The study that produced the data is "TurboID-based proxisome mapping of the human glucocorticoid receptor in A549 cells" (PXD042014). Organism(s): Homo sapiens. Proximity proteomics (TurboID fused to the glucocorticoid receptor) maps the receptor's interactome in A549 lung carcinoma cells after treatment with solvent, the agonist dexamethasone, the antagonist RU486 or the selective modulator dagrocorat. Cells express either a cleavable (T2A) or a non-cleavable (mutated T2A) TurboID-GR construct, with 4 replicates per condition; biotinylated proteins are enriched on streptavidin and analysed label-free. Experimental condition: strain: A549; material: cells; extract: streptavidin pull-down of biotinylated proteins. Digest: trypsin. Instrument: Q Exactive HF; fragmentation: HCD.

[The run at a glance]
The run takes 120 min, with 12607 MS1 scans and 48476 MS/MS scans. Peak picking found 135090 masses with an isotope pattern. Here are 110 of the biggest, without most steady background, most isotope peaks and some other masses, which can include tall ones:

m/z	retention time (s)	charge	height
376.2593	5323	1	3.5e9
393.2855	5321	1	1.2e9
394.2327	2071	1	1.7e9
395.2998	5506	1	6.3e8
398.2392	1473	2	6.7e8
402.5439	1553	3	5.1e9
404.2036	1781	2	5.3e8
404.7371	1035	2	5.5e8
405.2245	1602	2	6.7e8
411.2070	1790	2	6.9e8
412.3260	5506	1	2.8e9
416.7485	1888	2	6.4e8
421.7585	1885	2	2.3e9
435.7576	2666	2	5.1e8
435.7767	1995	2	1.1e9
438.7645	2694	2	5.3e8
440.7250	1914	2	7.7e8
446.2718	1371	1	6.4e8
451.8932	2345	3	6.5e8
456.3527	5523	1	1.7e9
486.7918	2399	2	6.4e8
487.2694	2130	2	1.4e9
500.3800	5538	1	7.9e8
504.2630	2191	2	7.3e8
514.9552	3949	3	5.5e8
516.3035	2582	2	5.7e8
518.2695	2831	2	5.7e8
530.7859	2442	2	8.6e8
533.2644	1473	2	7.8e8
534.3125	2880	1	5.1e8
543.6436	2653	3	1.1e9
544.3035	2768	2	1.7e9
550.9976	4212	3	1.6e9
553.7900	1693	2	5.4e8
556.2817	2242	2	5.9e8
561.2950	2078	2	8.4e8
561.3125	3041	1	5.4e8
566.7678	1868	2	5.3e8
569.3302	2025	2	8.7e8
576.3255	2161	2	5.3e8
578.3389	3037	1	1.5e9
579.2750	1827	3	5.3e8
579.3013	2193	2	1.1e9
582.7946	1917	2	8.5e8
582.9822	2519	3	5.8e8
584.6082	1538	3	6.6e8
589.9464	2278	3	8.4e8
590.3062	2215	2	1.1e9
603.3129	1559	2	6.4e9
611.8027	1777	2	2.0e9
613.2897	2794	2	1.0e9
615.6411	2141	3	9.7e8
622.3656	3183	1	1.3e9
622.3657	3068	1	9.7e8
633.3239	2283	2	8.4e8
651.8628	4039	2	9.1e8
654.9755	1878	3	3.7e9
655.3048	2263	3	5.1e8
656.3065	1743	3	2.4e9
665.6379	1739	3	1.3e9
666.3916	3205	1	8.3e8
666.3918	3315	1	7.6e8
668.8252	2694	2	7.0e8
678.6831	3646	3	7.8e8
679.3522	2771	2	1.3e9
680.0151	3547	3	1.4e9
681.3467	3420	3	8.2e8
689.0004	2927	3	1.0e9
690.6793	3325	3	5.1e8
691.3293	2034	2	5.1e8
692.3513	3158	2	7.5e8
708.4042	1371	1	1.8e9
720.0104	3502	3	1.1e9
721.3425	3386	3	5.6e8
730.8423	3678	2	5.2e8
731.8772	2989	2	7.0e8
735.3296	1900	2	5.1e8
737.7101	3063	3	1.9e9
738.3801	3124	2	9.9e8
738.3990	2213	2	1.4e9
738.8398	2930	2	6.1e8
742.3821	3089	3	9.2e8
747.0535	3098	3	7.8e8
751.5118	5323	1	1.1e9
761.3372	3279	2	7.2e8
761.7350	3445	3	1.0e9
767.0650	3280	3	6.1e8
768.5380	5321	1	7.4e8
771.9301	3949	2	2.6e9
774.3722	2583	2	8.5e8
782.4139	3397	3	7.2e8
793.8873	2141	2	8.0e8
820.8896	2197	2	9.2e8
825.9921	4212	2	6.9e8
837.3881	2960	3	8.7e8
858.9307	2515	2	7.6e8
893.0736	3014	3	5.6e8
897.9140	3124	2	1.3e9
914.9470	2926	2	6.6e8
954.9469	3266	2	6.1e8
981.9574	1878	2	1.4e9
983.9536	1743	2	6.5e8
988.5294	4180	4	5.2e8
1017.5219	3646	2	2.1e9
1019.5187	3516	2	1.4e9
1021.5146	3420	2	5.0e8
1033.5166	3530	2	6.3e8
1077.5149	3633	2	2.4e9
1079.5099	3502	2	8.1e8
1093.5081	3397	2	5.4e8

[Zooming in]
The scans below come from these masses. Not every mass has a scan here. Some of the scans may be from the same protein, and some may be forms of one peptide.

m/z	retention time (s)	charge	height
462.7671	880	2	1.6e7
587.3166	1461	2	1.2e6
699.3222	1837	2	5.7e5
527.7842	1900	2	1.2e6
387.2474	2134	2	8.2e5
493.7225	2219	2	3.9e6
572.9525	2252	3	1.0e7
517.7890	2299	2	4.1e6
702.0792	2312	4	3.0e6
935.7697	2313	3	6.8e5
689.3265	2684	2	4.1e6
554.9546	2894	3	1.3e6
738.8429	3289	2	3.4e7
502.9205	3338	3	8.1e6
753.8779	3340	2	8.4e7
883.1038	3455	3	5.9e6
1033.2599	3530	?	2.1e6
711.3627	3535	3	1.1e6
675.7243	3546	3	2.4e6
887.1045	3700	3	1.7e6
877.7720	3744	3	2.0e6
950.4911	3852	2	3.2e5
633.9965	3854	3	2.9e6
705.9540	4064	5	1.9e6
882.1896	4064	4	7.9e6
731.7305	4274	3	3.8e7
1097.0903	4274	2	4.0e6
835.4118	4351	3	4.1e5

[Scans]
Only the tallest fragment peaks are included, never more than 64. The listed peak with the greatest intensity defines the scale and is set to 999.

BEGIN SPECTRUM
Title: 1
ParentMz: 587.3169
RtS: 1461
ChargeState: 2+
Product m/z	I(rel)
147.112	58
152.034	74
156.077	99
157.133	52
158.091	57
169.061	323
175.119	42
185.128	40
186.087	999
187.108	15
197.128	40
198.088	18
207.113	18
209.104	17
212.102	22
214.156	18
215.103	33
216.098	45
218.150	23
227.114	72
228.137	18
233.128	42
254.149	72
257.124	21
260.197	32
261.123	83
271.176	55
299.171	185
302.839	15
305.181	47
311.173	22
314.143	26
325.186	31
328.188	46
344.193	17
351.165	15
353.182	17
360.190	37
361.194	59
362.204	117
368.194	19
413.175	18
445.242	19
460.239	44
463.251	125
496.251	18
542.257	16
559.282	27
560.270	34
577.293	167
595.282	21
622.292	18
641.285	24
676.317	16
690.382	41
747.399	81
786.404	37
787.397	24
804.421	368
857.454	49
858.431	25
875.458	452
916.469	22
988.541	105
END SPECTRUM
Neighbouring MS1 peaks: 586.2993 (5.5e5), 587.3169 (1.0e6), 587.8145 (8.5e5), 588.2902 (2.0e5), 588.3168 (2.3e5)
What each peak is: 147.112 = y1, 218.150 = y2, 305.181 = y3, 362.204 = y4, 463.251 = y5, 577.293 = y6, 690.382 = y7, 747.399 = y8, 804.421 = y9, 875.458 = y10, 988.541 = y11, 186.087 = b2, 299.171 = b3, 344.193 = y4-H2O, 445.242 = y5-H2O, 559.282 = y6-H2O, 560.270 = y6-NH3, 786.404 = y9-H2O, 787.397 = y9-NH3, 857.454 = y10-H2O, 858.431 = y10-NH3, 169.061 = b2-NH3, 353.182 = b4-NH3, 158.091 = a2, 271.176 = a3, 157.133 = int(IA-CO), 185.128 = int(IA), 198.088 = int(NT-H2O), 216.098 = int(NT)
Best hit: GQIAGGINTGSAK
Match confidence: almost certain, 99%
From: Fibronectin type-III domain-containing protein 3A (FNDC3A, Q9Y2H6)

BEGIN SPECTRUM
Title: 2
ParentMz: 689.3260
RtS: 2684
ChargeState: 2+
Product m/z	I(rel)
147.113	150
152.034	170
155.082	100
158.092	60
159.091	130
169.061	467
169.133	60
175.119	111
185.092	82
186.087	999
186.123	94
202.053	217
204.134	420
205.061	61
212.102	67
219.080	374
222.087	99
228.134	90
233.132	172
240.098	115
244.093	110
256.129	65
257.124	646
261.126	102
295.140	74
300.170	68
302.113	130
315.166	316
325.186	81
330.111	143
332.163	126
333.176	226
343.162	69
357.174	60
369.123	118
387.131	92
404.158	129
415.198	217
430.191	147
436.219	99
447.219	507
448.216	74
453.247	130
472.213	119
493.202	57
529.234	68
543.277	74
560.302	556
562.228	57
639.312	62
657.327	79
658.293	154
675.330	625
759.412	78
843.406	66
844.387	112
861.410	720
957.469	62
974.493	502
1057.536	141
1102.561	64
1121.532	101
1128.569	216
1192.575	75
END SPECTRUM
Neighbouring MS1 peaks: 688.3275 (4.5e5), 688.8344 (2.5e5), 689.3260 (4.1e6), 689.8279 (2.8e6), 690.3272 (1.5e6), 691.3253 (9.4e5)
What each peak is: 147.113 = y1, 204.134 = y2, 333.176 = y3, 447.219 = y4, 560.302 = y5, 675.330 = y6, 861.410 = y7, 974.493 = y8, 1121.532 = y9, 1192.575 = y10, 186.087 = b2, 257.124 = b3, 404.158 = b4, 186.123 = y2-H2O, 315.166 = y3-H2O, 430.191 = y4-NH3, 543.277 = y5-NH3, 843.406 = y7-H2O, 844.387 = y7-NH3, 957.469 = y8-NH3, 1057.536 = y9-CH4SO, 1128.569 = y10-CH4SO, 169.061 = b2-NH3, 240.098 = b3-NH3, 387.131 = b4-NH3, 453.247 = b5-CH4SO, 158.092 = a2, 657.327 = precursor-CH4SO++, 219.080 = int(AM[+15.9949]), 228.134 = int(LN), 233.132 = int(M[+15.9949]L-CO), 244.093 = int(NE), 261.126 = int(M[+15.9949]L), 300.170 = int(LW), 302.113 = int(WD), 332.163 = int(AM[+15.9949]L), 343.162 = int(DLN), 357.174 = int(LNE), 415.198 = int(LWD), 562.228 = int(M[+15.9949]LWD), 159.091 = immonium W
Best hit: GQAM[+15.9949]LWDLNEGK
Match confidence: almost certain, 99%
From: Small ribosomal subunit protein RACK1 (RACK1, P63244)

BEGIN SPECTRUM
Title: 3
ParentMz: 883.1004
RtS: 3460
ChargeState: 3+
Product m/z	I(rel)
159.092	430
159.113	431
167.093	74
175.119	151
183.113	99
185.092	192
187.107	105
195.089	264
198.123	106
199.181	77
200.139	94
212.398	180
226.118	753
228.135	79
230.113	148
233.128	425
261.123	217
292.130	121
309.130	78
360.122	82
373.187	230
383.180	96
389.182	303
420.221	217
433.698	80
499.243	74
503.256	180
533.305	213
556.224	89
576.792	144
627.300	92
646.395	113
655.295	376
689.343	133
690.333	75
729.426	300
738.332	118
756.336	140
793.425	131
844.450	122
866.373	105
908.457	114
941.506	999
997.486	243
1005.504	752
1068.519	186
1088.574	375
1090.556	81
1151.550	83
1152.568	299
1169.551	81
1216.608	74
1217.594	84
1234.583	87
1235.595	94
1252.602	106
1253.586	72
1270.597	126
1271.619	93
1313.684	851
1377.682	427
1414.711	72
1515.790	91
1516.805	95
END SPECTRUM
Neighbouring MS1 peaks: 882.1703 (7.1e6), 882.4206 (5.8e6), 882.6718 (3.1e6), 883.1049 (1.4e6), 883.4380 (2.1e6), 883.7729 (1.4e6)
What each peak is: 175.119 = y1, 420.221 = y4, 533.305 = y5, 646.395 = y6, 793.425 = y7, 908.457 = y8, 1005.504 = y9, 503.256 = y9++, 1152.568 = y10, 576.792 = y10++, 1377.682 = y12, 689.343 = y12++, 195.089 = b2, 309.130 = b3, 556.224 = b5, 655.295 = b6, 756.336 = b7, 997.486 = b9, 499.243 = b9++, 1068.519 = b10, 1169.551 = b11, 1270.597 = b12, 729.426 = y7-CH4SO, 844.450 = y8-CH4SO, 941.506 = y9-CH4SO, 1088.574 = y10-CH4SO, 1313.684 = y12-CH4SO, 1515.790 = y14-CH4SO, 738.332 = b7-H2O, 866.373 = b8-H2O, 433.698 = b8-H2O++, 1151.550 = b11-H2O, 1252.602 = b12-H2O, 1253.586 = b12-NH3, 627.300 = b12-NH3++, 167.093 = a2, 198.123 = int(PQ-CO), 226.118 = int(PQ), 230.113 = int(TQ), 360.122 = int(PDM[+15.9949]), 373.187 = int(PQF), 159.092 = immonium W, 1516.805 = y14-CH4SO isotope
Best hit: GHNGW[+3.9949]VTQIATTPQFPDM[+15.9949]ILSASR
Match confidence: highly likely, 85%
Runners-up: none of these - less likely, 15%
From: Small ribosomal subunit protein RACK1 (RACK1, P63244)

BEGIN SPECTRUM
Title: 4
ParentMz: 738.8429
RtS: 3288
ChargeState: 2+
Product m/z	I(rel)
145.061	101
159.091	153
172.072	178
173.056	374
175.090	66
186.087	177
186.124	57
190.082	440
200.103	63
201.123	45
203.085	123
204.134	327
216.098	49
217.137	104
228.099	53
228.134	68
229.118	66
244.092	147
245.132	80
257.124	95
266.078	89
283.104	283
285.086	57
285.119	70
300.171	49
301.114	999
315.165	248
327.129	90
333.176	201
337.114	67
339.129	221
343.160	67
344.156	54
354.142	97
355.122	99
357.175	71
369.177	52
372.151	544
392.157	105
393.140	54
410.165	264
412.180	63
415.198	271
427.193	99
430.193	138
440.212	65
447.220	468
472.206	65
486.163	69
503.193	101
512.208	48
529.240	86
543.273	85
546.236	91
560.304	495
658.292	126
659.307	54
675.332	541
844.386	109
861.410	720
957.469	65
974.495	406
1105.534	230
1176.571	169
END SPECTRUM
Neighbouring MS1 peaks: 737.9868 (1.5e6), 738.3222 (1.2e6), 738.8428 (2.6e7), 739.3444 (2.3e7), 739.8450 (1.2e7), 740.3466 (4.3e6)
Against scan 2, the neutral mass is about 99.03 Da heavier. The peaks in common include that scan's y2, y3, y4, y5, y6, y7 and y8. Shifted by that mass: scan 2's b4 to 503.193 (b5 here).
What each peak is: 204.134 = y2, 333.176 = y3, 447.220 = y4, 560.304 = y5, 675.332 = y6, 861.410 = y7, 974.495 = y8, 1105.534 = y9, 1176.571 = y10, 173.056 = b2, 301.114 = b3, 372.151 = b4, 503.193 = b5, 186.124 = y2-H2O, 315.165 = y3-H2O, 430.193 = y4-NH3, 543.273 = y5-NH3, 844.386 = y7-NH3, 957.469 = y8-NH3, 283.104 = b3-H2O, 354.142 = b4-H2O, 355.122 = b4-NH3, 486.163 = b5-NH3, 145.061 = a2, 344.156 = a4, 175.090 = int(AM-CO), 186.087 = int(GQ), 200.103 = int(QA), 201.123 = int(DL-CO), 203.085 = int(AM), 216.098 = int(NE-CO), 217.137 = int(ML-CO), 228.134 = int(LN), 229.118 = int(DL), 244.092 = int(NE), 245.132 = int(ML), 257.124 = int(GQA), 300.171 = int(LW), 343.160 = int(DLN), 357.175 = int(LNE), 415.198 = int(LWD), 472.206 = int(DLNE), 529.240 = int(WDLN), 546.236 = int(MLWD), 159.091 = immonium W
Best hit: DGQAMLWDLNEGK
Match confidence: almost certain, 99%
From: Small ribosomal subunit protein RACK1 (RACK1, P63244)

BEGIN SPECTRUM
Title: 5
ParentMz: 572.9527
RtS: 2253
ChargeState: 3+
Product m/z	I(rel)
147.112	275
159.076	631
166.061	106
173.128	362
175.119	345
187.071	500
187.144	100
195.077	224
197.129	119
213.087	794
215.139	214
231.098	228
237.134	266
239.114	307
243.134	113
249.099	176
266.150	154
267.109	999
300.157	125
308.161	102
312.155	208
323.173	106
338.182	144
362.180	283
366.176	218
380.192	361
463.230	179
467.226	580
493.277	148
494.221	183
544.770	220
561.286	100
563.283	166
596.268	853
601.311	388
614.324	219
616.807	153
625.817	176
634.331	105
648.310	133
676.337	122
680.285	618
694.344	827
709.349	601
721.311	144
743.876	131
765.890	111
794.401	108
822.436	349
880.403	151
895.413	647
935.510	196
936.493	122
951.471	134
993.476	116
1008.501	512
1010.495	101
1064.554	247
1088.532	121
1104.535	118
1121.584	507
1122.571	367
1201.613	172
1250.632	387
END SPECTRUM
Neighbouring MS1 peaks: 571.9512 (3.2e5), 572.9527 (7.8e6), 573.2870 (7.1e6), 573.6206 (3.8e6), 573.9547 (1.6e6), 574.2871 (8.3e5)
What each peak is: 147.112 = y1, 215.139 = b2, 467.226 = b4, 895.413 = b8, 1008.501 = b9, 616.807 = y11-NH3++, 197.129 = b2-H2O, 312.155 = b3-H2O, 187.144 = a2
Best hit: LTDHGLEEISSCRQK via the M+1 peak
Match confidence: less likely, 25%
Runners-up: none of these - more likely than not, 75%
From: STAM-binding protein (STAMBP, O95630), if the peptide is right

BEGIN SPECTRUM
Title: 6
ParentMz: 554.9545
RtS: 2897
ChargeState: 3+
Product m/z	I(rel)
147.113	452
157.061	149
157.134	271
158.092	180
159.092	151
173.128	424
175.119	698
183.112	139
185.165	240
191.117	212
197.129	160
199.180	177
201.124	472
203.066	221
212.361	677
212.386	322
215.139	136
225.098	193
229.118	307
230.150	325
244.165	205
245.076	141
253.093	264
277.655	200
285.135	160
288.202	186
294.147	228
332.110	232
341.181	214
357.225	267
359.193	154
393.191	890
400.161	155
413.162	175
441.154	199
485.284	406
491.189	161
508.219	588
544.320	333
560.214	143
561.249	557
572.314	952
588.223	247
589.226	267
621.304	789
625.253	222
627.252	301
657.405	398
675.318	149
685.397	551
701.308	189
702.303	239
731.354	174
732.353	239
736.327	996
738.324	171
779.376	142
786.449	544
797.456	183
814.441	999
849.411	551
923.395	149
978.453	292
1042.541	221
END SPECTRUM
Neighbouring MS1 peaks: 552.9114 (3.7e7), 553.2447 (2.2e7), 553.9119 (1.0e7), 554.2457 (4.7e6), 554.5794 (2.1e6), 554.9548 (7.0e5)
What each peak is: 175.119 = y1, 393.191 = y3, 508.219 = y4, 621.304 = y5, 736.327 = y6, 849.411 = y7, 978.453 = y8, 357.225 = b3, 485.284 = b4, 572.314 = b5, 685.397 = b6, 814.441 = b7, 1042.541 = b9, 158.092 = y1-NH3, 491.189 = y4-NH3, 277.655 = b5-H2O++, 544.320 = a5, 657.405 = a6, 786.449 = a7, 173.128 = int(TV-CO), 183.112 = int(TV-H2O), 201.124 = int(TV), 203.066 = int(DS), 229.118 = int(ID)
Best hit: RTVQSLEIDLDSMR
Match confidence: almost certain, 99%
From: Keratin, type I cytoskeletal 18 (KRT18, P05783) (or a close relative)

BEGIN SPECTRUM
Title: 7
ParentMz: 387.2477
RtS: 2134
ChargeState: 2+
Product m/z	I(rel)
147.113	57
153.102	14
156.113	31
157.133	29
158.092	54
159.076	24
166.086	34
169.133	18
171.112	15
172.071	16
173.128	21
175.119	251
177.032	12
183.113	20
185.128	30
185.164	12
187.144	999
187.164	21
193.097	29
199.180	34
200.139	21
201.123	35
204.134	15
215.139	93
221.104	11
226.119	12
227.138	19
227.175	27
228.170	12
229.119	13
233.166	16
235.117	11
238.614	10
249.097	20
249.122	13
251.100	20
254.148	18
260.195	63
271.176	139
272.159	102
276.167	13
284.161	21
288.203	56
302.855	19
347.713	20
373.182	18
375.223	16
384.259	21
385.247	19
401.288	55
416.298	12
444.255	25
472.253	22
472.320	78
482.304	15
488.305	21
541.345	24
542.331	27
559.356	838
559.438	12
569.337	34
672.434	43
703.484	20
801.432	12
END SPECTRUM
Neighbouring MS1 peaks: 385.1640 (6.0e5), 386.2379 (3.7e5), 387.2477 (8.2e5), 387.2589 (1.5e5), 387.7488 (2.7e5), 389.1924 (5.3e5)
What each peak is: 175.119 = y1, 288.203 = y2, 401.288 = y3, 472.320 = y4, 559.356 = y5, 672.434 = y6, 215.139 = b2, 158.092 = y1-NH3, 271.176 = y2-NH3, 384.259 = y3-NH3, 541.345 = y5-H2O, 542.331 = y5-NH3, 284.161 = b3-H2O, 187.144 = a2, 157.133 = int(AI-CO), 159.076 = int(SA), 173.128 = int(LS-CO), 183.113 = int(LS-H2O), 185.128 = int(AI), 199.180 = int(IL-CO), 201.123 = int(LS), 227.175 = int(IL), 254.148 = int(LSA-H2O), 272.159 = int(LSA), 385.247 = int(LSAI)
Best hit: TLSAILR
Match confidence: almost certain, 99%
From: Ribonuclease P protein subunit p14 (RPP14, O95059)

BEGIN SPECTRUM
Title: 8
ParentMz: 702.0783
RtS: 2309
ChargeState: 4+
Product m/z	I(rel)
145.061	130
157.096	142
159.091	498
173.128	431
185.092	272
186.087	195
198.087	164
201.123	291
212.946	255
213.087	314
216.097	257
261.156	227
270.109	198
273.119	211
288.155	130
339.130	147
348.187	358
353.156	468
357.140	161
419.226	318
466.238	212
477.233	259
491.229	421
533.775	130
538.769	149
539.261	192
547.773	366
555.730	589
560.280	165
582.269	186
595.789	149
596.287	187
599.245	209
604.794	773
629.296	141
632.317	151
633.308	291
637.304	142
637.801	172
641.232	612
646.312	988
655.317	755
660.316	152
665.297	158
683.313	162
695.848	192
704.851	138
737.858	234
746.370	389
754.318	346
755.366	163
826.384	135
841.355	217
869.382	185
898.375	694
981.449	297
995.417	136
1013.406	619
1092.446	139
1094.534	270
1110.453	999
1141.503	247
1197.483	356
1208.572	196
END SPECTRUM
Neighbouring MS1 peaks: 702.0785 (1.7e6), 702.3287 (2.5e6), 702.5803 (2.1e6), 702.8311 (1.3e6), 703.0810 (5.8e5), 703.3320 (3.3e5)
What each peak is: 261.156 = y3, 348.187 = y4, 419.226 = y5, 641.232 = y6, 754.318 = y7, 841.355 = y8, 898.375 = y9, 1013.406 = y10, 1110.453 = y11, 555.730 = y11++, 1197.483 = y12, 599.245 = y12++, 216.097 = b2, 353.156 = b3, 466.238 = b4, 660.316 = b6, 981.449 = b9, 491.229 = b9++, 1094.534 = b10, 547.773 = b10++, 1208.572 = b11, 604.794 = b11++, 655.317 = b12++, 704.851 = b13++, 755.366 = b14++, 1092.446 = y11-H2O, 198.087 = b2-H2O, 538.769 = b10-H2O++, 539.261 = b10-NH3++, 595.789 = b11-H2O++, 596.287 = b11-NH3++, 646.312 = b12-H2O++, 695.848 = b13-H2O++, 746.370 = b14-H2O++, 145.061 = int(GS), 157.096 = int(SP-CO), 173.128 = int(TV-CO), 185.092 = int(SP), 201.123 = int(TV), 213.087 = int(PD), 270.109 = int(PDG), 273.119 = int(ASGG), 288.155 = int(TVS), 357.140 = int(SPDG)
Best hit: TNHIGHTGYLNTVTVSPDGSLC[+119.0041]ASGGK
Match confidence: highly likely, 90%
From: Small ribosomal subunit protein RACK1 (RACK1, P63244)

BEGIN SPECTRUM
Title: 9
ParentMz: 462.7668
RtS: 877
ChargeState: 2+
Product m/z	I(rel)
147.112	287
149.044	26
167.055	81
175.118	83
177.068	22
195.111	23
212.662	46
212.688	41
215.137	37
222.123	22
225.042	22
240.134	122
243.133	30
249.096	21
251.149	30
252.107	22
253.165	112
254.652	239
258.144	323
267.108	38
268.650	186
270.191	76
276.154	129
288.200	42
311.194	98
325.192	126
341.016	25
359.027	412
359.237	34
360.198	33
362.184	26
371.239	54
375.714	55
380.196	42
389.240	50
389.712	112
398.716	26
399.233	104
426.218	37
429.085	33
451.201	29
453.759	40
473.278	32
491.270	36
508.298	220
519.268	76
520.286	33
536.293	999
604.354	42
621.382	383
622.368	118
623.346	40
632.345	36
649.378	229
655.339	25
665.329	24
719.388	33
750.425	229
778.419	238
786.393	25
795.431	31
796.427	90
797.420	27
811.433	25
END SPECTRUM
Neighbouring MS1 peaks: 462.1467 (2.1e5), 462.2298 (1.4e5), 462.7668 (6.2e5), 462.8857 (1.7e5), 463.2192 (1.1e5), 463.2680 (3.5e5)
What each peak is: 147.112 = y1, 276.154 = y2, 389.240 = y3, 655.339 = y5, 811.433 = y6, 270.191 = b2, 399.233 = b3, 536.293 = b4, 268.650 = b4++, 649.378 = b5, 325.192 = b5++, 778.419 = b6, 389.712 = b6++, 258.144 = y2-H2O, 253.165 = b2-NH3, 519.268 = b4-NH3, 632.345 = b5-NH3, 371.239 = a3, 508.298 = a4, 621.382 = a5, 750.425 = a6, 453.759 = precursor-H2O++, 215.137 = int(LE-CO), 243.133 = int(LE), 249.096 = int(EH-H2O), 251.149 = int(HL), 267.108 = int(EH)
Best hit: IREHLEK
Match confidence: more likely than not, 80%
Runners-up: LREHIEK - less likely, 20%
From: Keratin, type I cytoskeletal 18 (KRT18, P05783) (or a close relative)

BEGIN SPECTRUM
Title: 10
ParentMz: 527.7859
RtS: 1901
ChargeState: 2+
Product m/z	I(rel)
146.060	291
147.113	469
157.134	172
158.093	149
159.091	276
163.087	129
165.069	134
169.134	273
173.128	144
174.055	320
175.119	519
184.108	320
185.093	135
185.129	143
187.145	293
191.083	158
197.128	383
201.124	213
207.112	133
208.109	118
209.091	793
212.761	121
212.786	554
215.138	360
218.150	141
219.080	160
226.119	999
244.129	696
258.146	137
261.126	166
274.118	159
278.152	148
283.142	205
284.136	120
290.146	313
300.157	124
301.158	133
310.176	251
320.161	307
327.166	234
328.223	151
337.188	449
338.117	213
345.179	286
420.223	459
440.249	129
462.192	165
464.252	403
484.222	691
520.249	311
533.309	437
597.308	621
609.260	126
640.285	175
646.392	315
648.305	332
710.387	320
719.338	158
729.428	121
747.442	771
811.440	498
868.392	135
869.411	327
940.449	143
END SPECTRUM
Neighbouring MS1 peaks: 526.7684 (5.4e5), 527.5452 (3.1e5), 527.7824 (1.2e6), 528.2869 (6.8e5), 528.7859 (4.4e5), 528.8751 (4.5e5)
What each peak is: 147.113 = y1, 337.188 = y2, 484.222 = y3, 597.308 = y4, 710.387 = y5, 811.440 = y6, 244.129 = b2, 345.179 = b3, 320.161 = y2-NH3, 420.223 = y3-CH4SO, 533.309 = y4-CH4SO, 646.392 = y5-CH4SO, 747.442 = y6-CH4SO, 226.119 = b2-H2O, 327.166 = b3-H2O, 440.249 = b4-H2O, 328.223 = int(TII), 159.091 = immonium W
Best hit: DKTIIM[+15.9949]W[+3.9949]K
Match confidence: highly likely, 90%
From: Small ribosomal subunit protein RACK1 (RACK1, P63244)

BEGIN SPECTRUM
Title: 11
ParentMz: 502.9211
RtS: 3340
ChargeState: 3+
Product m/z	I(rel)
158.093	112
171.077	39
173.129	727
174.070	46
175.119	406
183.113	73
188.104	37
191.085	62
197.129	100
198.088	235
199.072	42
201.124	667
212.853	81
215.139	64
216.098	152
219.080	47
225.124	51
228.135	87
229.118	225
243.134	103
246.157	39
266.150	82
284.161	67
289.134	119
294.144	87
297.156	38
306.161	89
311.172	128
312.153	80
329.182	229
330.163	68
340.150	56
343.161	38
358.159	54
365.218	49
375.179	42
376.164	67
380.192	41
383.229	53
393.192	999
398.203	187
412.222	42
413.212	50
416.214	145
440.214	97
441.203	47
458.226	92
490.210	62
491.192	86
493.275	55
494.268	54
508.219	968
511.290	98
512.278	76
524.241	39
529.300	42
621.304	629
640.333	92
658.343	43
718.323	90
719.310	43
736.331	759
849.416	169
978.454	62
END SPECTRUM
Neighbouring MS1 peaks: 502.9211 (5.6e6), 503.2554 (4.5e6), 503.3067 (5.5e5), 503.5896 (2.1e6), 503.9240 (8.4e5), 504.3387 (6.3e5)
Compared with scan 6, this peptide measures about 156.10 Da lighter. The peaks in common include that scan's y1, y3, y4, y5, y6, y7 and y8. Shifted by that mass: scan 6's b3 to 201.124 (b2 here), b4 to 329.182 (b3 here), b5 to 416.214 (b4 here), b6 to 529.300 (b5 here), b7 to 658.343 (b6 here).
What each peak is: 175.119 = y1, 306.161 = y2, 393.192 = y3, 508.219 = y4, 621.304 = y5, 736.331 = y6, 849.416 = y7, 978.454 = y8, 201.124 = b2, 329.182 = b3, 416.214 = b4, 529.300 = b5, 658.343 = b6, 158.093 = y1-NH3, 289.134 = y2-NH3, 375.179 = y3-H2O, 376.164 = y3-NH3, 490.210 = y4-H2O, 491.192 = y4-NH3, 718.323 = y6-H2O, 719.310 = y6-NH3, 183.113 = b2-H2O, 311.172 = b3-H2O, 312.153 = b3-NH3, 398.203 = b4-H2O, 511.290 = b5-H2O, 512.278 = b5-NH3, 640.333 = b6-H2O, 173.129 = a2, 188.104 = int(QS-CO), 191.085 = int(SM-CO), 198.088 = int(QS-H2O), 215.139 = int(LE-CO), 216.098 = int(QS), 219.080 = int(SM), 225.124 = int(LE-H2O), 228.135 = int(VQ), 229.118 = int(ID), 243.134 = int(LE), 340.150 = int(EID-H2O), 358.159 = int(EID), 458.226 = int(QSLE)
Best hit: TVQSLEIDLDSMR
Match confidence: almost certain, 99%
From: Keratin, type I cytoskeletal 18 (KRT18, P05783) (or a close relative)

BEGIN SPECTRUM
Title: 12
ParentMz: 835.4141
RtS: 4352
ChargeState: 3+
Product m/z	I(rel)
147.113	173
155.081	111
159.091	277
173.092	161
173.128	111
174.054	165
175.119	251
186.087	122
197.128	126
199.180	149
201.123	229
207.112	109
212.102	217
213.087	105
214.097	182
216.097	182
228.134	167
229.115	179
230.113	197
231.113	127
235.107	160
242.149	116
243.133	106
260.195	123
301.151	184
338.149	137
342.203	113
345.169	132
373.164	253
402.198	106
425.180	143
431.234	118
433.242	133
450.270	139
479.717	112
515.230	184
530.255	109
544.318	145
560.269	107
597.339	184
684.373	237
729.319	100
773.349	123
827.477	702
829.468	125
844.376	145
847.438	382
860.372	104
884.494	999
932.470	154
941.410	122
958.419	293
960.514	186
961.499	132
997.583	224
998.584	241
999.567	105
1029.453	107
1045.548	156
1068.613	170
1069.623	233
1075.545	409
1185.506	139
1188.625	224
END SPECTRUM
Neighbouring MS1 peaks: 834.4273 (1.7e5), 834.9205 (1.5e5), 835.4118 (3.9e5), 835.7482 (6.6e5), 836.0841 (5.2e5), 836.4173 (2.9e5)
What each peak is: 147.113 = y1, 260.195 = y2, 450.270 = y3, 597.339 = y4, 684.373 = y5, 847.438 = y6, 960.514 = y7, 1075.545 = y8, 1188.625 = y9, 173.092 = b2, 230.113 = b3, 301.151 = b4, 402.198 = b5, 530.255 = b6, 773.349 = b8, 844.376 = b9, 958.419 = b10, 1029.453 = b11, 433.242 = y3-NH3, 155.081 = b2-H2O, 212.102 = b3-H2O, 1185.506 = b13-H2O, 342.203 = int(LLD), 425.180 = int(SFW[+3.9949]), 159.091 = immonium W
Best hit: ATGATQQDANASSLLDIYSFW[+3.9949]LK
Match confidence: highly likely, 90%
From: Nucleolar and coiled-body phosphoprotein 1 (NOLC1, Q14978)

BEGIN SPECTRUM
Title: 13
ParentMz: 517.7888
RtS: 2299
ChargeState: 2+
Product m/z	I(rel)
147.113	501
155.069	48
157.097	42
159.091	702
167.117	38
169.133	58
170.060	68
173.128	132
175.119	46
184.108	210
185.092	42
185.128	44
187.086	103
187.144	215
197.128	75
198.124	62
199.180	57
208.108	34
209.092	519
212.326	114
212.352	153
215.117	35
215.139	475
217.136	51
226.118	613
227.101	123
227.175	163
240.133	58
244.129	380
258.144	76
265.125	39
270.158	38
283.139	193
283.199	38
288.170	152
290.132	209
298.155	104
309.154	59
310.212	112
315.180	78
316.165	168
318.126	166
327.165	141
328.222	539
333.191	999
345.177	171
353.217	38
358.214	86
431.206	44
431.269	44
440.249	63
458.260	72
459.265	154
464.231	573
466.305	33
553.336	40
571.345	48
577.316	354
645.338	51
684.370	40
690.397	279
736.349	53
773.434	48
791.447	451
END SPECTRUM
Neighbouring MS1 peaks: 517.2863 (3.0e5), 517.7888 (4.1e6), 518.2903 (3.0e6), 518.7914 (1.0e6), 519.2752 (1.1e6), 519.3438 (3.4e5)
Relative to scan 10, this peptide measures about 19.99 Da lighter. Shared peaks include that scan's b2, b3 and y1. Moved by the same mass: scan 10's y3 to 464.231, y4 to 577.316, y5 to 690.397, y6 to 791.447.
What each peak is: 147.113 = y1, 333.191 = y2, 464.231 = y3, 577.316 = y4, 690.397 = y5, 791.447 = y6, 244.129 = b2, 345.177 = b3, 458.260 = b4, 571.345 = b5, 315.180 = y2-H2O, 316.165 = y2-NH3, 773.434 = y6-H2O, 226.118 = b2-H2O, 227.101 = b2-NH3, 327.165 = b3-H2O, 440.249 = b4-H2O, 553.336 = b5-H2O, 684.370 = b6-H2O, 187.144 = int(TI-CO), 197.128 = int(TI-H2O), 199.180 = int(II-CO), 215.139 = int(TI), 227.175 = int(II), 290.132 = int(MW-CO), 310.212 = int(TII-H2O), 318.126 = int(MW), 328.222 = int(TII), 358.214 = int(IIM), 459.265 = int(TIIM), 159.091 = immonium W
Best hit: DKTIIMWK
Match confidence: almost certain, 99%
From: Small ribosomal subunit protein RACK1 (RACK1, P63244)

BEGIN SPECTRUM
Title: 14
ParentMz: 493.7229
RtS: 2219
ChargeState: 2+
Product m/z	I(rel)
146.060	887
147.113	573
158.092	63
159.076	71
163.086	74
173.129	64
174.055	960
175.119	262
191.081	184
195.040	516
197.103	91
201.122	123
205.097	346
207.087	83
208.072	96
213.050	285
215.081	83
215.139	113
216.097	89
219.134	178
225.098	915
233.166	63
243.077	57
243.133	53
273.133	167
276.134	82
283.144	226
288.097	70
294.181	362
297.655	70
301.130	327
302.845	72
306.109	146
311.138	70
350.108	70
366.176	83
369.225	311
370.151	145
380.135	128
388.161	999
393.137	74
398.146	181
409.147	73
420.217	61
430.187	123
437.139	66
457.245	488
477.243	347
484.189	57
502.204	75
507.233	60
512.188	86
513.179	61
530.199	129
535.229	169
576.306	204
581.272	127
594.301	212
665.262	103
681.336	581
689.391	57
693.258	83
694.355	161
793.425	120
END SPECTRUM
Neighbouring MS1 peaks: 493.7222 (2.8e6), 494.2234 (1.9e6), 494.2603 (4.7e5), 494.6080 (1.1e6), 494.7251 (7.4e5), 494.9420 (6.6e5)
What each peak is: 147.113 = y1, 294.181 = y2, 457.245 = y3, 594.301 = y4, 297.655 = y4++, 681.336 = y5, 306.109 = b2, 393.137 = b3, 530.199 = b4, 693.258 = b5, 288.097 = b2-H2O, 512.188 = b4-H2O, 502.204 = a4, 370.151 = int(SHY-H2O), 388.161 = int(SHY), 535.229 = int(SHYF)
Best hit: DW[+3.9949]SHYFK
Match confidence: highly likely, 90%
From: Keratin, type I cytoskeletal 18 (KRT18, P05783) (or a close relative)

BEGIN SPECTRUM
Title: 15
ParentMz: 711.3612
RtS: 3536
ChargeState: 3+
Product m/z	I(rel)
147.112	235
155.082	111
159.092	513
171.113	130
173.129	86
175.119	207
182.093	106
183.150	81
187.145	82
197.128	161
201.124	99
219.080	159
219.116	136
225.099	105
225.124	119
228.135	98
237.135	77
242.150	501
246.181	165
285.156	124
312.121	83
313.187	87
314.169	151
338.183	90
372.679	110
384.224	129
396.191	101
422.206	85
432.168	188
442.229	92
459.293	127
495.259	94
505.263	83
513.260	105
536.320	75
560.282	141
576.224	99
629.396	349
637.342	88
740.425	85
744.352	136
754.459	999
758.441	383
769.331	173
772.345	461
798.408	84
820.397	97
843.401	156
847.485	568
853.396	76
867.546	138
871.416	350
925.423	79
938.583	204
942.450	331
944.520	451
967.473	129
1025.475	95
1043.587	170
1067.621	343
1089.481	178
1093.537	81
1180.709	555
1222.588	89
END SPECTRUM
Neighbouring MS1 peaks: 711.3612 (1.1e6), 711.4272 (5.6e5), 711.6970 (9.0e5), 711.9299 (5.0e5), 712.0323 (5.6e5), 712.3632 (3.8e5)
What each peak is: 147.112 = y1, 246.181 = y2, 173.129 = y3++, 459.293 = y4, 629.396 = y6, 758.441 = y7, 944.520 = y8, 1043.587 = y9, 432.168 = b3, 576.224 = b5, 772.345 = b7, 871.416 = b8, 942.450 = b9, 1089.481 = b10, 740.425 = y7-H2O, 853.396 = b8-H2O, 744.352 = a7, 285.156 = int(GLN), 313.187 = int(NVV), 384.224 = int(GLNV), 159.092 = immonium W
Best hit: YMHSGPVVAM[+15.9949]VWEGLNVVK
Match confidence: almost certain, 99%
From: Isoform 3 of Nucleoside diphosphate kinase B (NME2, P22392-2) (or a close relative)

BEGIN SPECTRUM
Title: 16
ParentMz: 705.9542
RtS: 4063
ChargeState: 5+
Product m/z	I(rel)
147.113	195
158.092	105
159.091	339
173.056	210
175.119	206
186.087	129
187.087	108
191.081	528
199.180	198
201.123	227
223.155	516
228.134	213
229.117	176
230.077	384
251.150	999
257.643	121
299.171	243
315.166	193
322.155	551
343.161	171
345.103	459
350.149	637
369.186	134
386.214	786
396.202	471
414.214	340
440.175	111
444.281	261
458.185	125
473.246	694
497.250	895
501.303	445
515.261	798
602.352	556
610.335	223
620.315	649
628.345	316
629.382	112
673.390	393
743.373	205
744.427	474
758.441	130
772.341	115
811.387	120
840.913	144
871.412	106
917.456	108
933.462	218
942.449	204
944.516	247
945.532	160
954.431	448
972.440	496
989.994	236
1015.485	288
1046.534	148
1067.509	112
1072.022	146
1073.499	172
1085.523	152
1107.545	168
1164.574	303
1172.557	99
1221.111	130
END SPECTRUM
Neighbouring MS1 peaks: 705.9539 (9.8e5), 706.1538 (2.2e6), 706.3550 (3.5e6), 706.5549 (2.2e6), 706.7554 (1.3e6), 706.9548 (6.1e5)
What each peak is: 147.113 = y1, 444.281 = y4, 501.303 = y5, 602.352 = y6, 673.390 = y7, 744.427 = y8, 1015.485 = y18++, 1072.022 = y19++, 1107.545 = y20++, 1164.574 = y21++, 1221.111 = y22++, 251.150 = b2, 414.214 = b3, 515.261 = b4, 628.345 = b5, 743.373 = b6, 972.440 = b9, 1085.523 = b10, 917.456 = b17++, 396.202 = b3-H2O, 497.250 = b4-H2O, 610.335 = b5-H2O, 954.431 = b9-H2O, 1067.509 = b10-H2O, 223.155 = a2, 386.214 = a3, 158.092 = int(NA-CO), 173.056 = int(DG), 186.087 = int(NA), 201.123 = int(SI), 228.134 = int(IN), 229.117 = int(LD), 230.077 = int(DGG), 299.171 = int(INA), 343.161 = int(LDGG), 345.103 = int(DGGD), 159.091 = immonium W
Best hit: HLYTLDGGDIINALCFSPNRYW[+15.9949]LCAATGPSIK
Match confidence: more likely than not, 70%
Runners-up: none of these - less likely, 30%
From: Small ribosomal subunit protein RACK1 (RACK1, P63244), if the peptide is right

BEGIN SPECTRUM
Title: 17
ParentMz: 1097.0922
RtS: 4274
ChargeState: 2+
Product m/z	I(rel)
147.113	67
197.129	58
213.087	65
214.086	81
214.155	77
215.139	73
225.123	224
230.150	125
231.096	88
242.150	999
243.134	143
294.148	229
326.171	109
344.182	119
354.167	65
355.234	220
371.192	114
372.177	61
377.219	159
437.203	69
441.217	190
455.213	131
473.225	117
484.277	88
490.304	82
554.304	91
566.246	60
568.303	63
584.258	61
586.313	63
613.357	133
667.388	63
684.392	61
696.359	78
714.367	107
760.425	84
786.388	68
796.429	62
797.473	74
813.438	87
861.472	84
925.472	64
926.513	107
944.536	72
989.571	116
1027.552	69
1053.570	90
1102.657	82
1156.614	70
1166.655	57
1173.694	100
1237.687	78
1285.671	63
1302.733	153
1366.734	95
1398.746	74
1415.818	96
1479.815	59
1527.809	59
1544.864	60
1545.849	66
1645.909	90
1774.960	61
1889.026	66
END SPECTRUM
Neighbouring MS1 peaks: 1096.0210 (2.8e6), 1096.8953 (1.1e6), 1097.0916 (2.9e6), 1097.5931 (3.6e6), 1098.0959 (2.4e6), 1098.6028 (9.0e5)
What each peak is: 147.113 = y1, 294.148 = y2, 441.217 = y3, 554.304 = y4, 667.388 = y5, 796.429 = y6, 925.472 = y7, 1053.570 = y8, 1166.655 = y9, 1237.687 = y10, 1366.734 = y11, 1479.815 = y12, 242.150 = b2, 355.234 = b3, 484.277 = b4, 714.367 = b6, 230.150 = y2-CH4SO, 377.219 = y3-CH4SO, 490.304 = y4-CH4SO, 861.472 = y7-CH4SO, 989.571 = y8-CH4SO, 1102.657 = y9-CH4SO, 1173.694 = y10-CH4SO, 1302.733 = y11-CH4SO, 1415.818 = y12-CH4SO, 1544.864 = y13-CH4SO, 1645.909 = y14-CH4SO, 1774.960 = y15-CH4SO, 225.123 = b2-NH3, 568.303 = b5-NH3, 696.359 = b6-H2O, 214.155 = a2, 213.087 = int(ET-H2O), 215.139 = int(LE-CO), 231.096 = int(ET), 243.134 = int(LE), 326.171 = int(LET-H2O), 344.182 = int(LET), 354.167 = int(EIE-H2O), 371.192 = int(QLE), 372.177 = int(EIE), 473.225 = int(LETE)
Best hit: LQLETEIEALKEELLFM[+15.9949]K
Match confidence: almost certain, 99%
From: Keratin, type I cytoskeletal 18 (KRT18, P05783) (or a close relative)

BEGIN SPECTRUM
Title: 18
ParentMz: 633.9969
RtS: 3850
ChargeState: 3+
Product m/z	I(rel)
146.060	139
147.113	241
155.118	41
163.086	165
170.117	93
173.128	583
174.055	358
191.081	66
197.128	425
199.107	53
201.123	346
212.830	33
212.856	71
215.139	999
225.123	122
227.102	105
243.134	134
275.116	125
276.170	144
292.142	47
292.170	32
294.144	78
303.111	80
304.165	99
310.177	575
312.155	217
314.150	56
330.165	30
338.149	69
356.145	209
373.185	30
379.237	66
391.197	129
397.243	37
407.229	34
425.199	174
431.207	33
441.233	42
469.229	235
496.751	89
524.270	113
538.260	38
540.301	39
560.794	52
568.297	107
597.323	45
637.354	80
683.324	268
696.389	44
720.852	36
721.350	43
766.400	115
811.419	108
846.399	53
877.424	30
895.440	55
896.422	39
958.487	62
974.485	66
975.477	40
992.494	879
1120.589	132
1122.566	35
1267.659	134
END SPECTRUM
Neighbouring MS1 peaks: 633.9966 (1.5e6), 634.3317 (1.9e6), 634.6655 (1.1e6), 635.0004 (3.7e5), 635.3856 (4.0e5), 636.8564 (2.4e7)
What each peak is: 147.113 = y1, 310.177 = y2, 425.199 = y3, 524.270 = y4, 637.354 = y5, 766.400 = y6, 895.440 = y7, 992.494 = y8, 496.751 = y8++, 1120.589 = y9, 560.794 = y9++, 1267.659 = y10, 243.134 = b2, 330.165 = b3, 974.485 = y8-H2O, 975.477 = y8-NH3, 720.852 = y11-NH3++, 225.123 = b2-H2O, 312.155 = b3-H2O, 215.139 = a2, 173.128 = int(IS-CO), 199.107 = int(PE-CO), 201.123 = int(IS), 227.102 = int(PE), 276.170 = int(FK), 304.165 = int(LW[+3.9949]), 338.149 = int(W[+3.9949]F), 356.145 = int(PEE), 373.185 = int(SLW[+3.9949]-H2O), 391.197 = int(SLW[+3.9949]), 469.229 = int(PEEL), 568.297 = int(PEELV), 683.324 = int(PEELVD), 721.350 = y11-NH3++ isotope
Best hit: EISLW[+3.9949]FKPEELVDYK
Match confidence: highly likely, 90%
From: Isoform 3 of Nucleoside diphosphate kinase B (NME2, P22392-2) (or a close relative)

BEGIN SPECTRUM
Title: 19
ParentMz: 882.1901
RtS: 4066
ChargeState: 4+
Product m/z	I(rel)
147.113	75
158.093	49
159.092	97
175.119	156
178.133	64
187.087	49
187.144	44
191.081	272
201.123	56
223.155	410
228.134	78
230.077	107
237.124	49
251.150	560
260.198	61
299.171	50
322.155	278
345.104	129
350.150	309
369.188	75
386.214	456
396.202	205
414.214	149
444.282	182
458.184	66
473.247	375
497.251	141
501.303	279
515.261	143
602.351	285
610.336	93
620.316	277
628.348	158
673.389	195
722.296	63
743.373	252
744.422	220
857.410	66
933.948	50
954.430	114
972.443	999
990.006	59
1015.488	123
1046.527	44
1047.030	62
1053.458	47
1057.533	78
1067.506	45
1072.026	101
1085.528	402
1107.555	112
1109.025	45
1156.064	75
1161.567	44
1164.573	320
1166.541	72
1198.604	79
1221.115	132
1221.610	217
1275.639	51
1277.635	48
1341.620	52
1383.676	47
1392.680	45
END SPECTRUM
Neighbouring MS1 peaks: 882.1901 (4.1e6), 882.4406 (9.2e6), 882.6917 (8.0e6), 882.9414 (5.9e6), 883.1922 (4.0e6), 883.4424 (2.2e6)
What each peak is: 147.113 = y1, 260.198 = y2, 444.282 = y4, 501.303 = y5, 602.351 = y6, 673.389 = y7, 744.422 = y8, 1015.488 = y18++, 1072.026 = y19++, 1107.555 = y20++, 1164.573 = y21++, 1221.115 = y22++, 251.150 = b2, 414.214 = b3, 515.261 = b4, 628.348 = b5, 743.373 = b6, 857.410 = b8, 972.443 = b9, 1085.528 = b10, 1198.604 = b11, 1383.676 = b13, 1156.064 = y21-NH3++, 396.202 = b3-H2O, 497.251 = b4-H2O, 610.336 = b5-H2O, 954.430 = b9-H2O, 1067.506 = b10-H2O, 223.155 = a2, 386.214 = a3, 1057.533 = a10, 201.123 = int(SI), 228.134 = int(IN), 230.077 = int(DGG), 299.171 = int(INA), 345.104 = int(DGGD), 159.092 = immonium W, 1221.610 = y22++ isotope
Best hit: HLYTLDGGDIINALCFSPNRYW[+15.9949]LCAATGPSIK
Match confidence: more likely than not, 65%
Runners-up: HLYTLDGGDIINALCFSP[+15.9949]NRYWLCAATGPSIK - less likely, 5%; none of these - less likely, 30%
From: Small ribosomal subunit protein RACK1 (RACK1, P63244), if the peptide is right

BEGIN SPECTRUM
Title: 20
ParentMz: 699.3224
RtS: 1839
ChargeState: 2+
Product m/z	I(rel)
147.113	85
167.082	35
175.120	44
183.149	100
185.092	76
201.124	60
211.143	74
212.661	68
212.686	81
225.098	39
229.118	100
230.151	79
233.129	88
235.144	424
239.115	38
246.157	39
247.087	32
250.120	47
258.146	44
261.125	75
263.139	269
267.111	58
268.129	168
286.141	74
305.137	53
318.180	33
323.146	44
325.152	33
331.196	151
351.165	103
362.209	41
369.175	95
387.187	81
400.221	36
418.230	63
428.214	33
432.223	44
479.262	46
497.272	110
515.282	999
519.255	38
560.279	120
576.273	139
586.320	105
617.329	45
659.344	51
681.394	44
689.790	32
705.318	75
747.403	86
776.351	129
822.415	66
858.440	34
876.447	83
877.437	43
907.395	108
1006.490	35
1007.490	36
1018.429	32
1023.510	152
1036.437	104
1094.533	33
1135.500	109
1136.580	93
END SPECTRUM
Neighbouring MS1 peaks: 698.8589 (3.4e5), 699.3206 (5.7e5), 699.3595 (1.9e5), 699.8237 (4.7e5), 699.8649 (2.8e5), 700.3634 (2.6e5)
What each peak is: 147.113 = y1, 318.180 = y3, 432.223 = y4, 519.255 = y5, 576.273 = y6, 705.318 = y7, 776.351 = y8, 907.395 = y9, 1036.437 = y10, 1135.500 = y11, 263.139 = b2, 362.209 = b3, 1018.429 = y10-H2O, 235.144 = a2
Best hit: YVVEMAEGSNGNK
Match confidence: almost certain, 99%
From: Fibronectin type-III domain-containing protein 3A (FNDC3A, Q9Y2H6)

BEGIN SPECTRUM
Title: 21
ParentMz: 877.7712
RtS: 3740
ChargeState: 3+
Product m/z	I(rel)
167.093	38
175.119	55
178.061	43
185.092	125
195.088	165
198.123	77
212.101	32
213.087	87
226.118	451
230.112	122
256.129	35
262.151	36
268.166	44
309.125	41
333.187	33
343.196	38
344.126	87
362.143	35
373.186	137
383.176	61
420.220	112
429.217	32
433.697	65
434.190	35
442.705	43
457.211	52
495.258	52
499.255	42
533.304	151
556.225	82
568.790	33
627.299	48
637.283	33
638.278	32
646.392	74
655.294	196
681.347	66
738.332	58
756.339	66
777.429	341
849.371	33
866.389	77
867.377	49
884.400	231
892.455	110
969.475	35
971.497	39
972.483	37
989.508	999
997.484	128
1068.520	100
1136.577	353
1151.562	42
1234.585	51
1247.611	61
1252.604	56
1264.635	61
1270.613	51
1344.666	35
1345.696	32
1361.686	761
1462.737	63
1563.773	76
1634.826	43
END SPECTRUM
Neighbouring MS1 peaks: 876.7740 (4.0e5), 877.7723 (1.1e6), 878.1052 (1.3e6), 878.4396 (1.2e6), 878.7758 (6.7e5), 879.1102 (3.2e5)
Relative to scan 3, the neutral mass is about 15.99 Da lighter. Recurring here: that scan's b7, b9, b10, b12, y1, y4, y5 and y6. Shifted by that mass, divided by the ion's charge: that scan's y7 to 777.429, y8 to 892.455, y9 to 989.508, y9++ to 495.258, y10 to 1136.577.
What each peak is: 175.119 = y1, 262.151 = y2, 333.187 = y3, 420.220 = y4, 533.304 = y5, 646.392 = y6, 777.429 = y7, 892.455 = y8, 989.508 = y9, 495.258 = y9++, 1136.577 = y10, 568.790 = y10++, 1264.635 = y11, 1361.686 = y12, 681.347 = y12++, 1462.737 = y13, 1563.773 = y14, 1634.826 = y15, 195.088 = b2, 556.225 = b5, 655.294 = b6, 756.339 = b7, 884.400 = b8, 442.705 = b8++, 997.484 = b9, 1068.520 = b10, 1270.613 = b12, 971.497 = y9-H2O, 972.483 = y9-NH3, 1247.611 = y11-NH3, 1344.666 = y12-NH3, 637.283 = b6-H2O, 738.332 = b7-H2O, 866.389 = b8-H2O, 867.377 = b8-NH3, 433.697 = b8-H2O++, 434.190 = b8-NH3++, 1151.562 = b11-H2O, 1252.604 = b12-H2O, 627.299 = b12-NH3++, 167.093 = a2, 185.092 = int(PD-CO), 198.123 = int(PQ-CO), 212.101 = int(TQ-H2O), 213.087 = int(PD), 226.118 = int(PQ), 230.112 = int(TQ), 343.196 = int(TQI), 344.126 = int(PDM), 362.143 = int(NGW[+3.9949]), 373.186 = int(PQF), 457.211 = int(PDMI)
Best hit: GHNGW[+3.9949]VTQIATTPQFPDMILSASR
Match confidence: highly likely, 85%
Runners-up: none of these - less likely, 15%
From: Small ribosomal subunit protein RACK1 (RACK1, P63244)

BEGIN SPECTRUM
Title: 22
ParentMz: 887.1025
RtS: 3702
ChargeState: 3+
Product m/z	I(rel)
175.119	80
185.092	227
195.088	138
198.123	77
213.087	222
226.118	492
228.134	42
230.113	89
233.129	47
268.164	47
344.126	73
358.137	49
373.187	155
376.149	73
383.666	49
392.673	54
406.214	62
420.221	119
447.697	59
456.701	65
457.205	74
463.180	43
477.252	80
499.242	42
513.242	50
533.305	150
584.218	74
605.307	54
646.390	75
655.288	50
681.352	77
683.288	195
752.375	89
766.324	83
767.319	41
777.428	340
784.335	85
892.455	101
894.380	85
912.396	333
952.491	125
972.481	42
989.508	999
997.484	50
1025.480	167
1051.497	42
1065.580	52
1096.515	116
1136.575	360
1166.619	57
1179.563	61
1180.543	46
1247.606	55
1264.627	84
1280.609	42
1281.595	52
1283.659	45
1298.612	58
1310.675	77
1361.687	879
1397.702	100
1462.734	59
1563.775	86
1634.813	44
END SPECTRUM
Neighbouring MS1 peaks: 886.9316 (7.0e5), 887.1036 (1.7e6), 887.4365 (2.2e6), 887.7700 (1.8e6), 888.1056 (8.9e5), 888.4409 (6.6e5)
Against scan 21, this peptide measures about 27.99 Da heavier. Shared peaks include that scan's y9, y10, y11, y12, y12++, y13, y14 and y15. Shifted by that mass, divided by the ion's charge: that scan's b5 to 584.218, b6 to 683.288, b7 to 784.335, b8 to 912.396, b8++ to 456.701.
What each peak is: 175.119 = y1, 420.221 = y4, 533.305 = y5, 646.390 = y6, 777.428 = y7, 892.455 = y8, 989.508 = y9, 1136.575 = y10, 1264.627 = y11, 1361.687 = y12, 681.352 = y12++, 1462.734 = y13, 1563.775 = y14, 1634.813 = y15, 195.088 = b2, 584.218 = b5, 683.288 = b6, 784.335 = b7, 392.673 = b7++, 912.396 = b8, 456.701 = b8++, 1025.480 = b9, 513.242 = b9++, 1096.515 = b10, 1298.612 = b12, 972.481 = y9-NH3, 1247.606 = y11-NH3, 766.324 = b7-H2O, 767.319 = b7-NH3, 383.666 = b7-H2O++, 894.380 = b8-H2O, 447.697 = b8-H2O++, 1179.563 = b11-H2O, 1180.543 = b11-NH3, 1280.609 = b12-H2O, 1281.595 = b12-NH3, 997.484 = a9, 185.092 = int(PD-CO), 198.123 = int(PQ-CO), 213.087 = int(PD), 226.118 = int(PQ), 230.113 = int(TQ), 344.126 = int(PDM), 373.187 = int(PQF), 457.205 = b8++ isotope
Best hit: GHNGW[+31.9898]VTQIATTPQFPDMILSASR
Match confidence: highly likely, 85%
Runners-up: none of these - less likely, 15%
From: Small ribosomal subunit protein RACK1 (RACK1, P63244)

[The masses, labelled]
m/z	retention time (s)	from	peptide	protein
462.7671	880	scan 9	IREHLEK (I or L uncertain)	KRT18 (or a close relative)
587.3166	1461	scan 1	GQIAGGINTGSAK	FNDC3A
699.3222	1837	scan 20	YVVEMAEGSNGNK	FNDC3A
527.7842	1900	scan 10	DKTIIM[+15.9949]W[+3.9949]K	RACK1
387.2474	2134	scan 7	TLSAILR	RPP14
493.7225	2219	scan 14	DW[+3.9949]SHYFK	KRT18 (or a close relative)
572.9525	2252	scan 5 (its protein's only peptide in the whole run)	LTDHGLEEISSCRQK via the M+1 peak (only a guess)	STAMBP, if the peptide is right (rests on one peptide)
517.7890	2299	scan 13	DKTIIMWK	RACK1
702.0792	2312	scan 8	TNHIGHTGYLNTVTVSPDGSLC[+119.0041]ASGGK	RACK1
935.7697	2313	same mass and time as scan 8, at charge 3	TNHIGHTGYLNTVTVSPDGSLC[+119.0041]ASGGK	RACK1
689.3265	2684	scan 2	GQAM[+15.9949]LWDLNEGK	RACK1
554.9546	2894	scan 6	RTVQSLEIDLDSMR	KRT18 (or a close relative)
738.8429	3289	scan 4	DGQAMLWDLNEGK	RACK1
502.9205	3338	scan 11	TVQSLEIDLDSMR	KRT18 (or a close relative)
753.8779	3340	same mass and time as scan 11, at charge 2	TVQSLEIDLDSMR	KRT18 (or a close relative)
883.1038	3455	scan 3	GHNGW[+3.9949]VTQIATTPQFPDM[+15.9949]ILSASR	RACK1
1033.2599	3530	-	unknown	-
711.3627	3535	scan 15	YMHSGPVVAM[+15.9949]VWEGLNVVK	NME2 (or a close relative)
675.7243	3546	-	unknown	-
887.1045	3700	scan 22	GHNGW[+31.9898]VTQIATTPQFPDMILSASR	RACK1
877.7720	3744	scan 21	GHNGW[+3.9949]VTQIATTPQFPDMILSASR	RACK1
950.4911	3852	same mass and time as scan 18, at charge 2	EISLW[+3.9949]FKPEELVDYK	NME2 (or a close relative)
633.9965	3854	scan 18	EISLW[+3.9949]FKPEELVDYK	NME2 (or a close relative)
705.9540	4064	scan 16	HLYTLDGGDIINALCFSPNRYW[+15.9949]LCAATGPSIK (uncertain)	RACK1, if the peptide is right
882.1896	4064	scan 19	HLYTLDGGDIINALCFSPNRYW[+15.9949]LCAATGPSIK (uncertain)	RACK1, if the peptide is right
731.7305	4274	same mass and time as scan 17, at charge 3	LQLETEIEALKEELLFM[+15.9949]K	KRT18 (or a close relative)
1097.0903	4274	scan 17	LQLETEIEALKEELLFM[+15.9949]K	KRT18 (or a close relative)
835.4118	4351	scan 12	ATGATQQDANASSLLDIYSFW[+3.9949]LK	NOLC1

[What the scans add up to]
- Scans 1 and 20: 2 peptides of Fibronectin type-III domain-containing protein 3A (FNDC3A, Q9Y2H6). These scans cover residues 224-236 and 599-611 of its 1198 residues.
- Scans 2, 3, 4, 8, 10, 13, 21 and 22: 5 peptides of Small ribosomal subunit protein RACK1 (RACK1, P63244). These scans cover residues 13-44 and 186-225 of its 317 residues. Scans 16 and 19 may belong here too.
- Scans 6, 9, 11, 14 and 17: 5 peptides of Keratin, type I cytoskeletal 18 (KRT18, P05783). These scans cover residues 112-118, 125-131, 197-214 and 301-314 of its 430 residues. 1 of the peptides could also come from a close relative.
- Scans 15 and 18: 2 peptides of Isoform 3 of Nucleoside diphosphate kinase B (NME2, P22392-2). These scans cover residues 67-85 and 244-258 of its 267 residues. Each could also come from a close relative.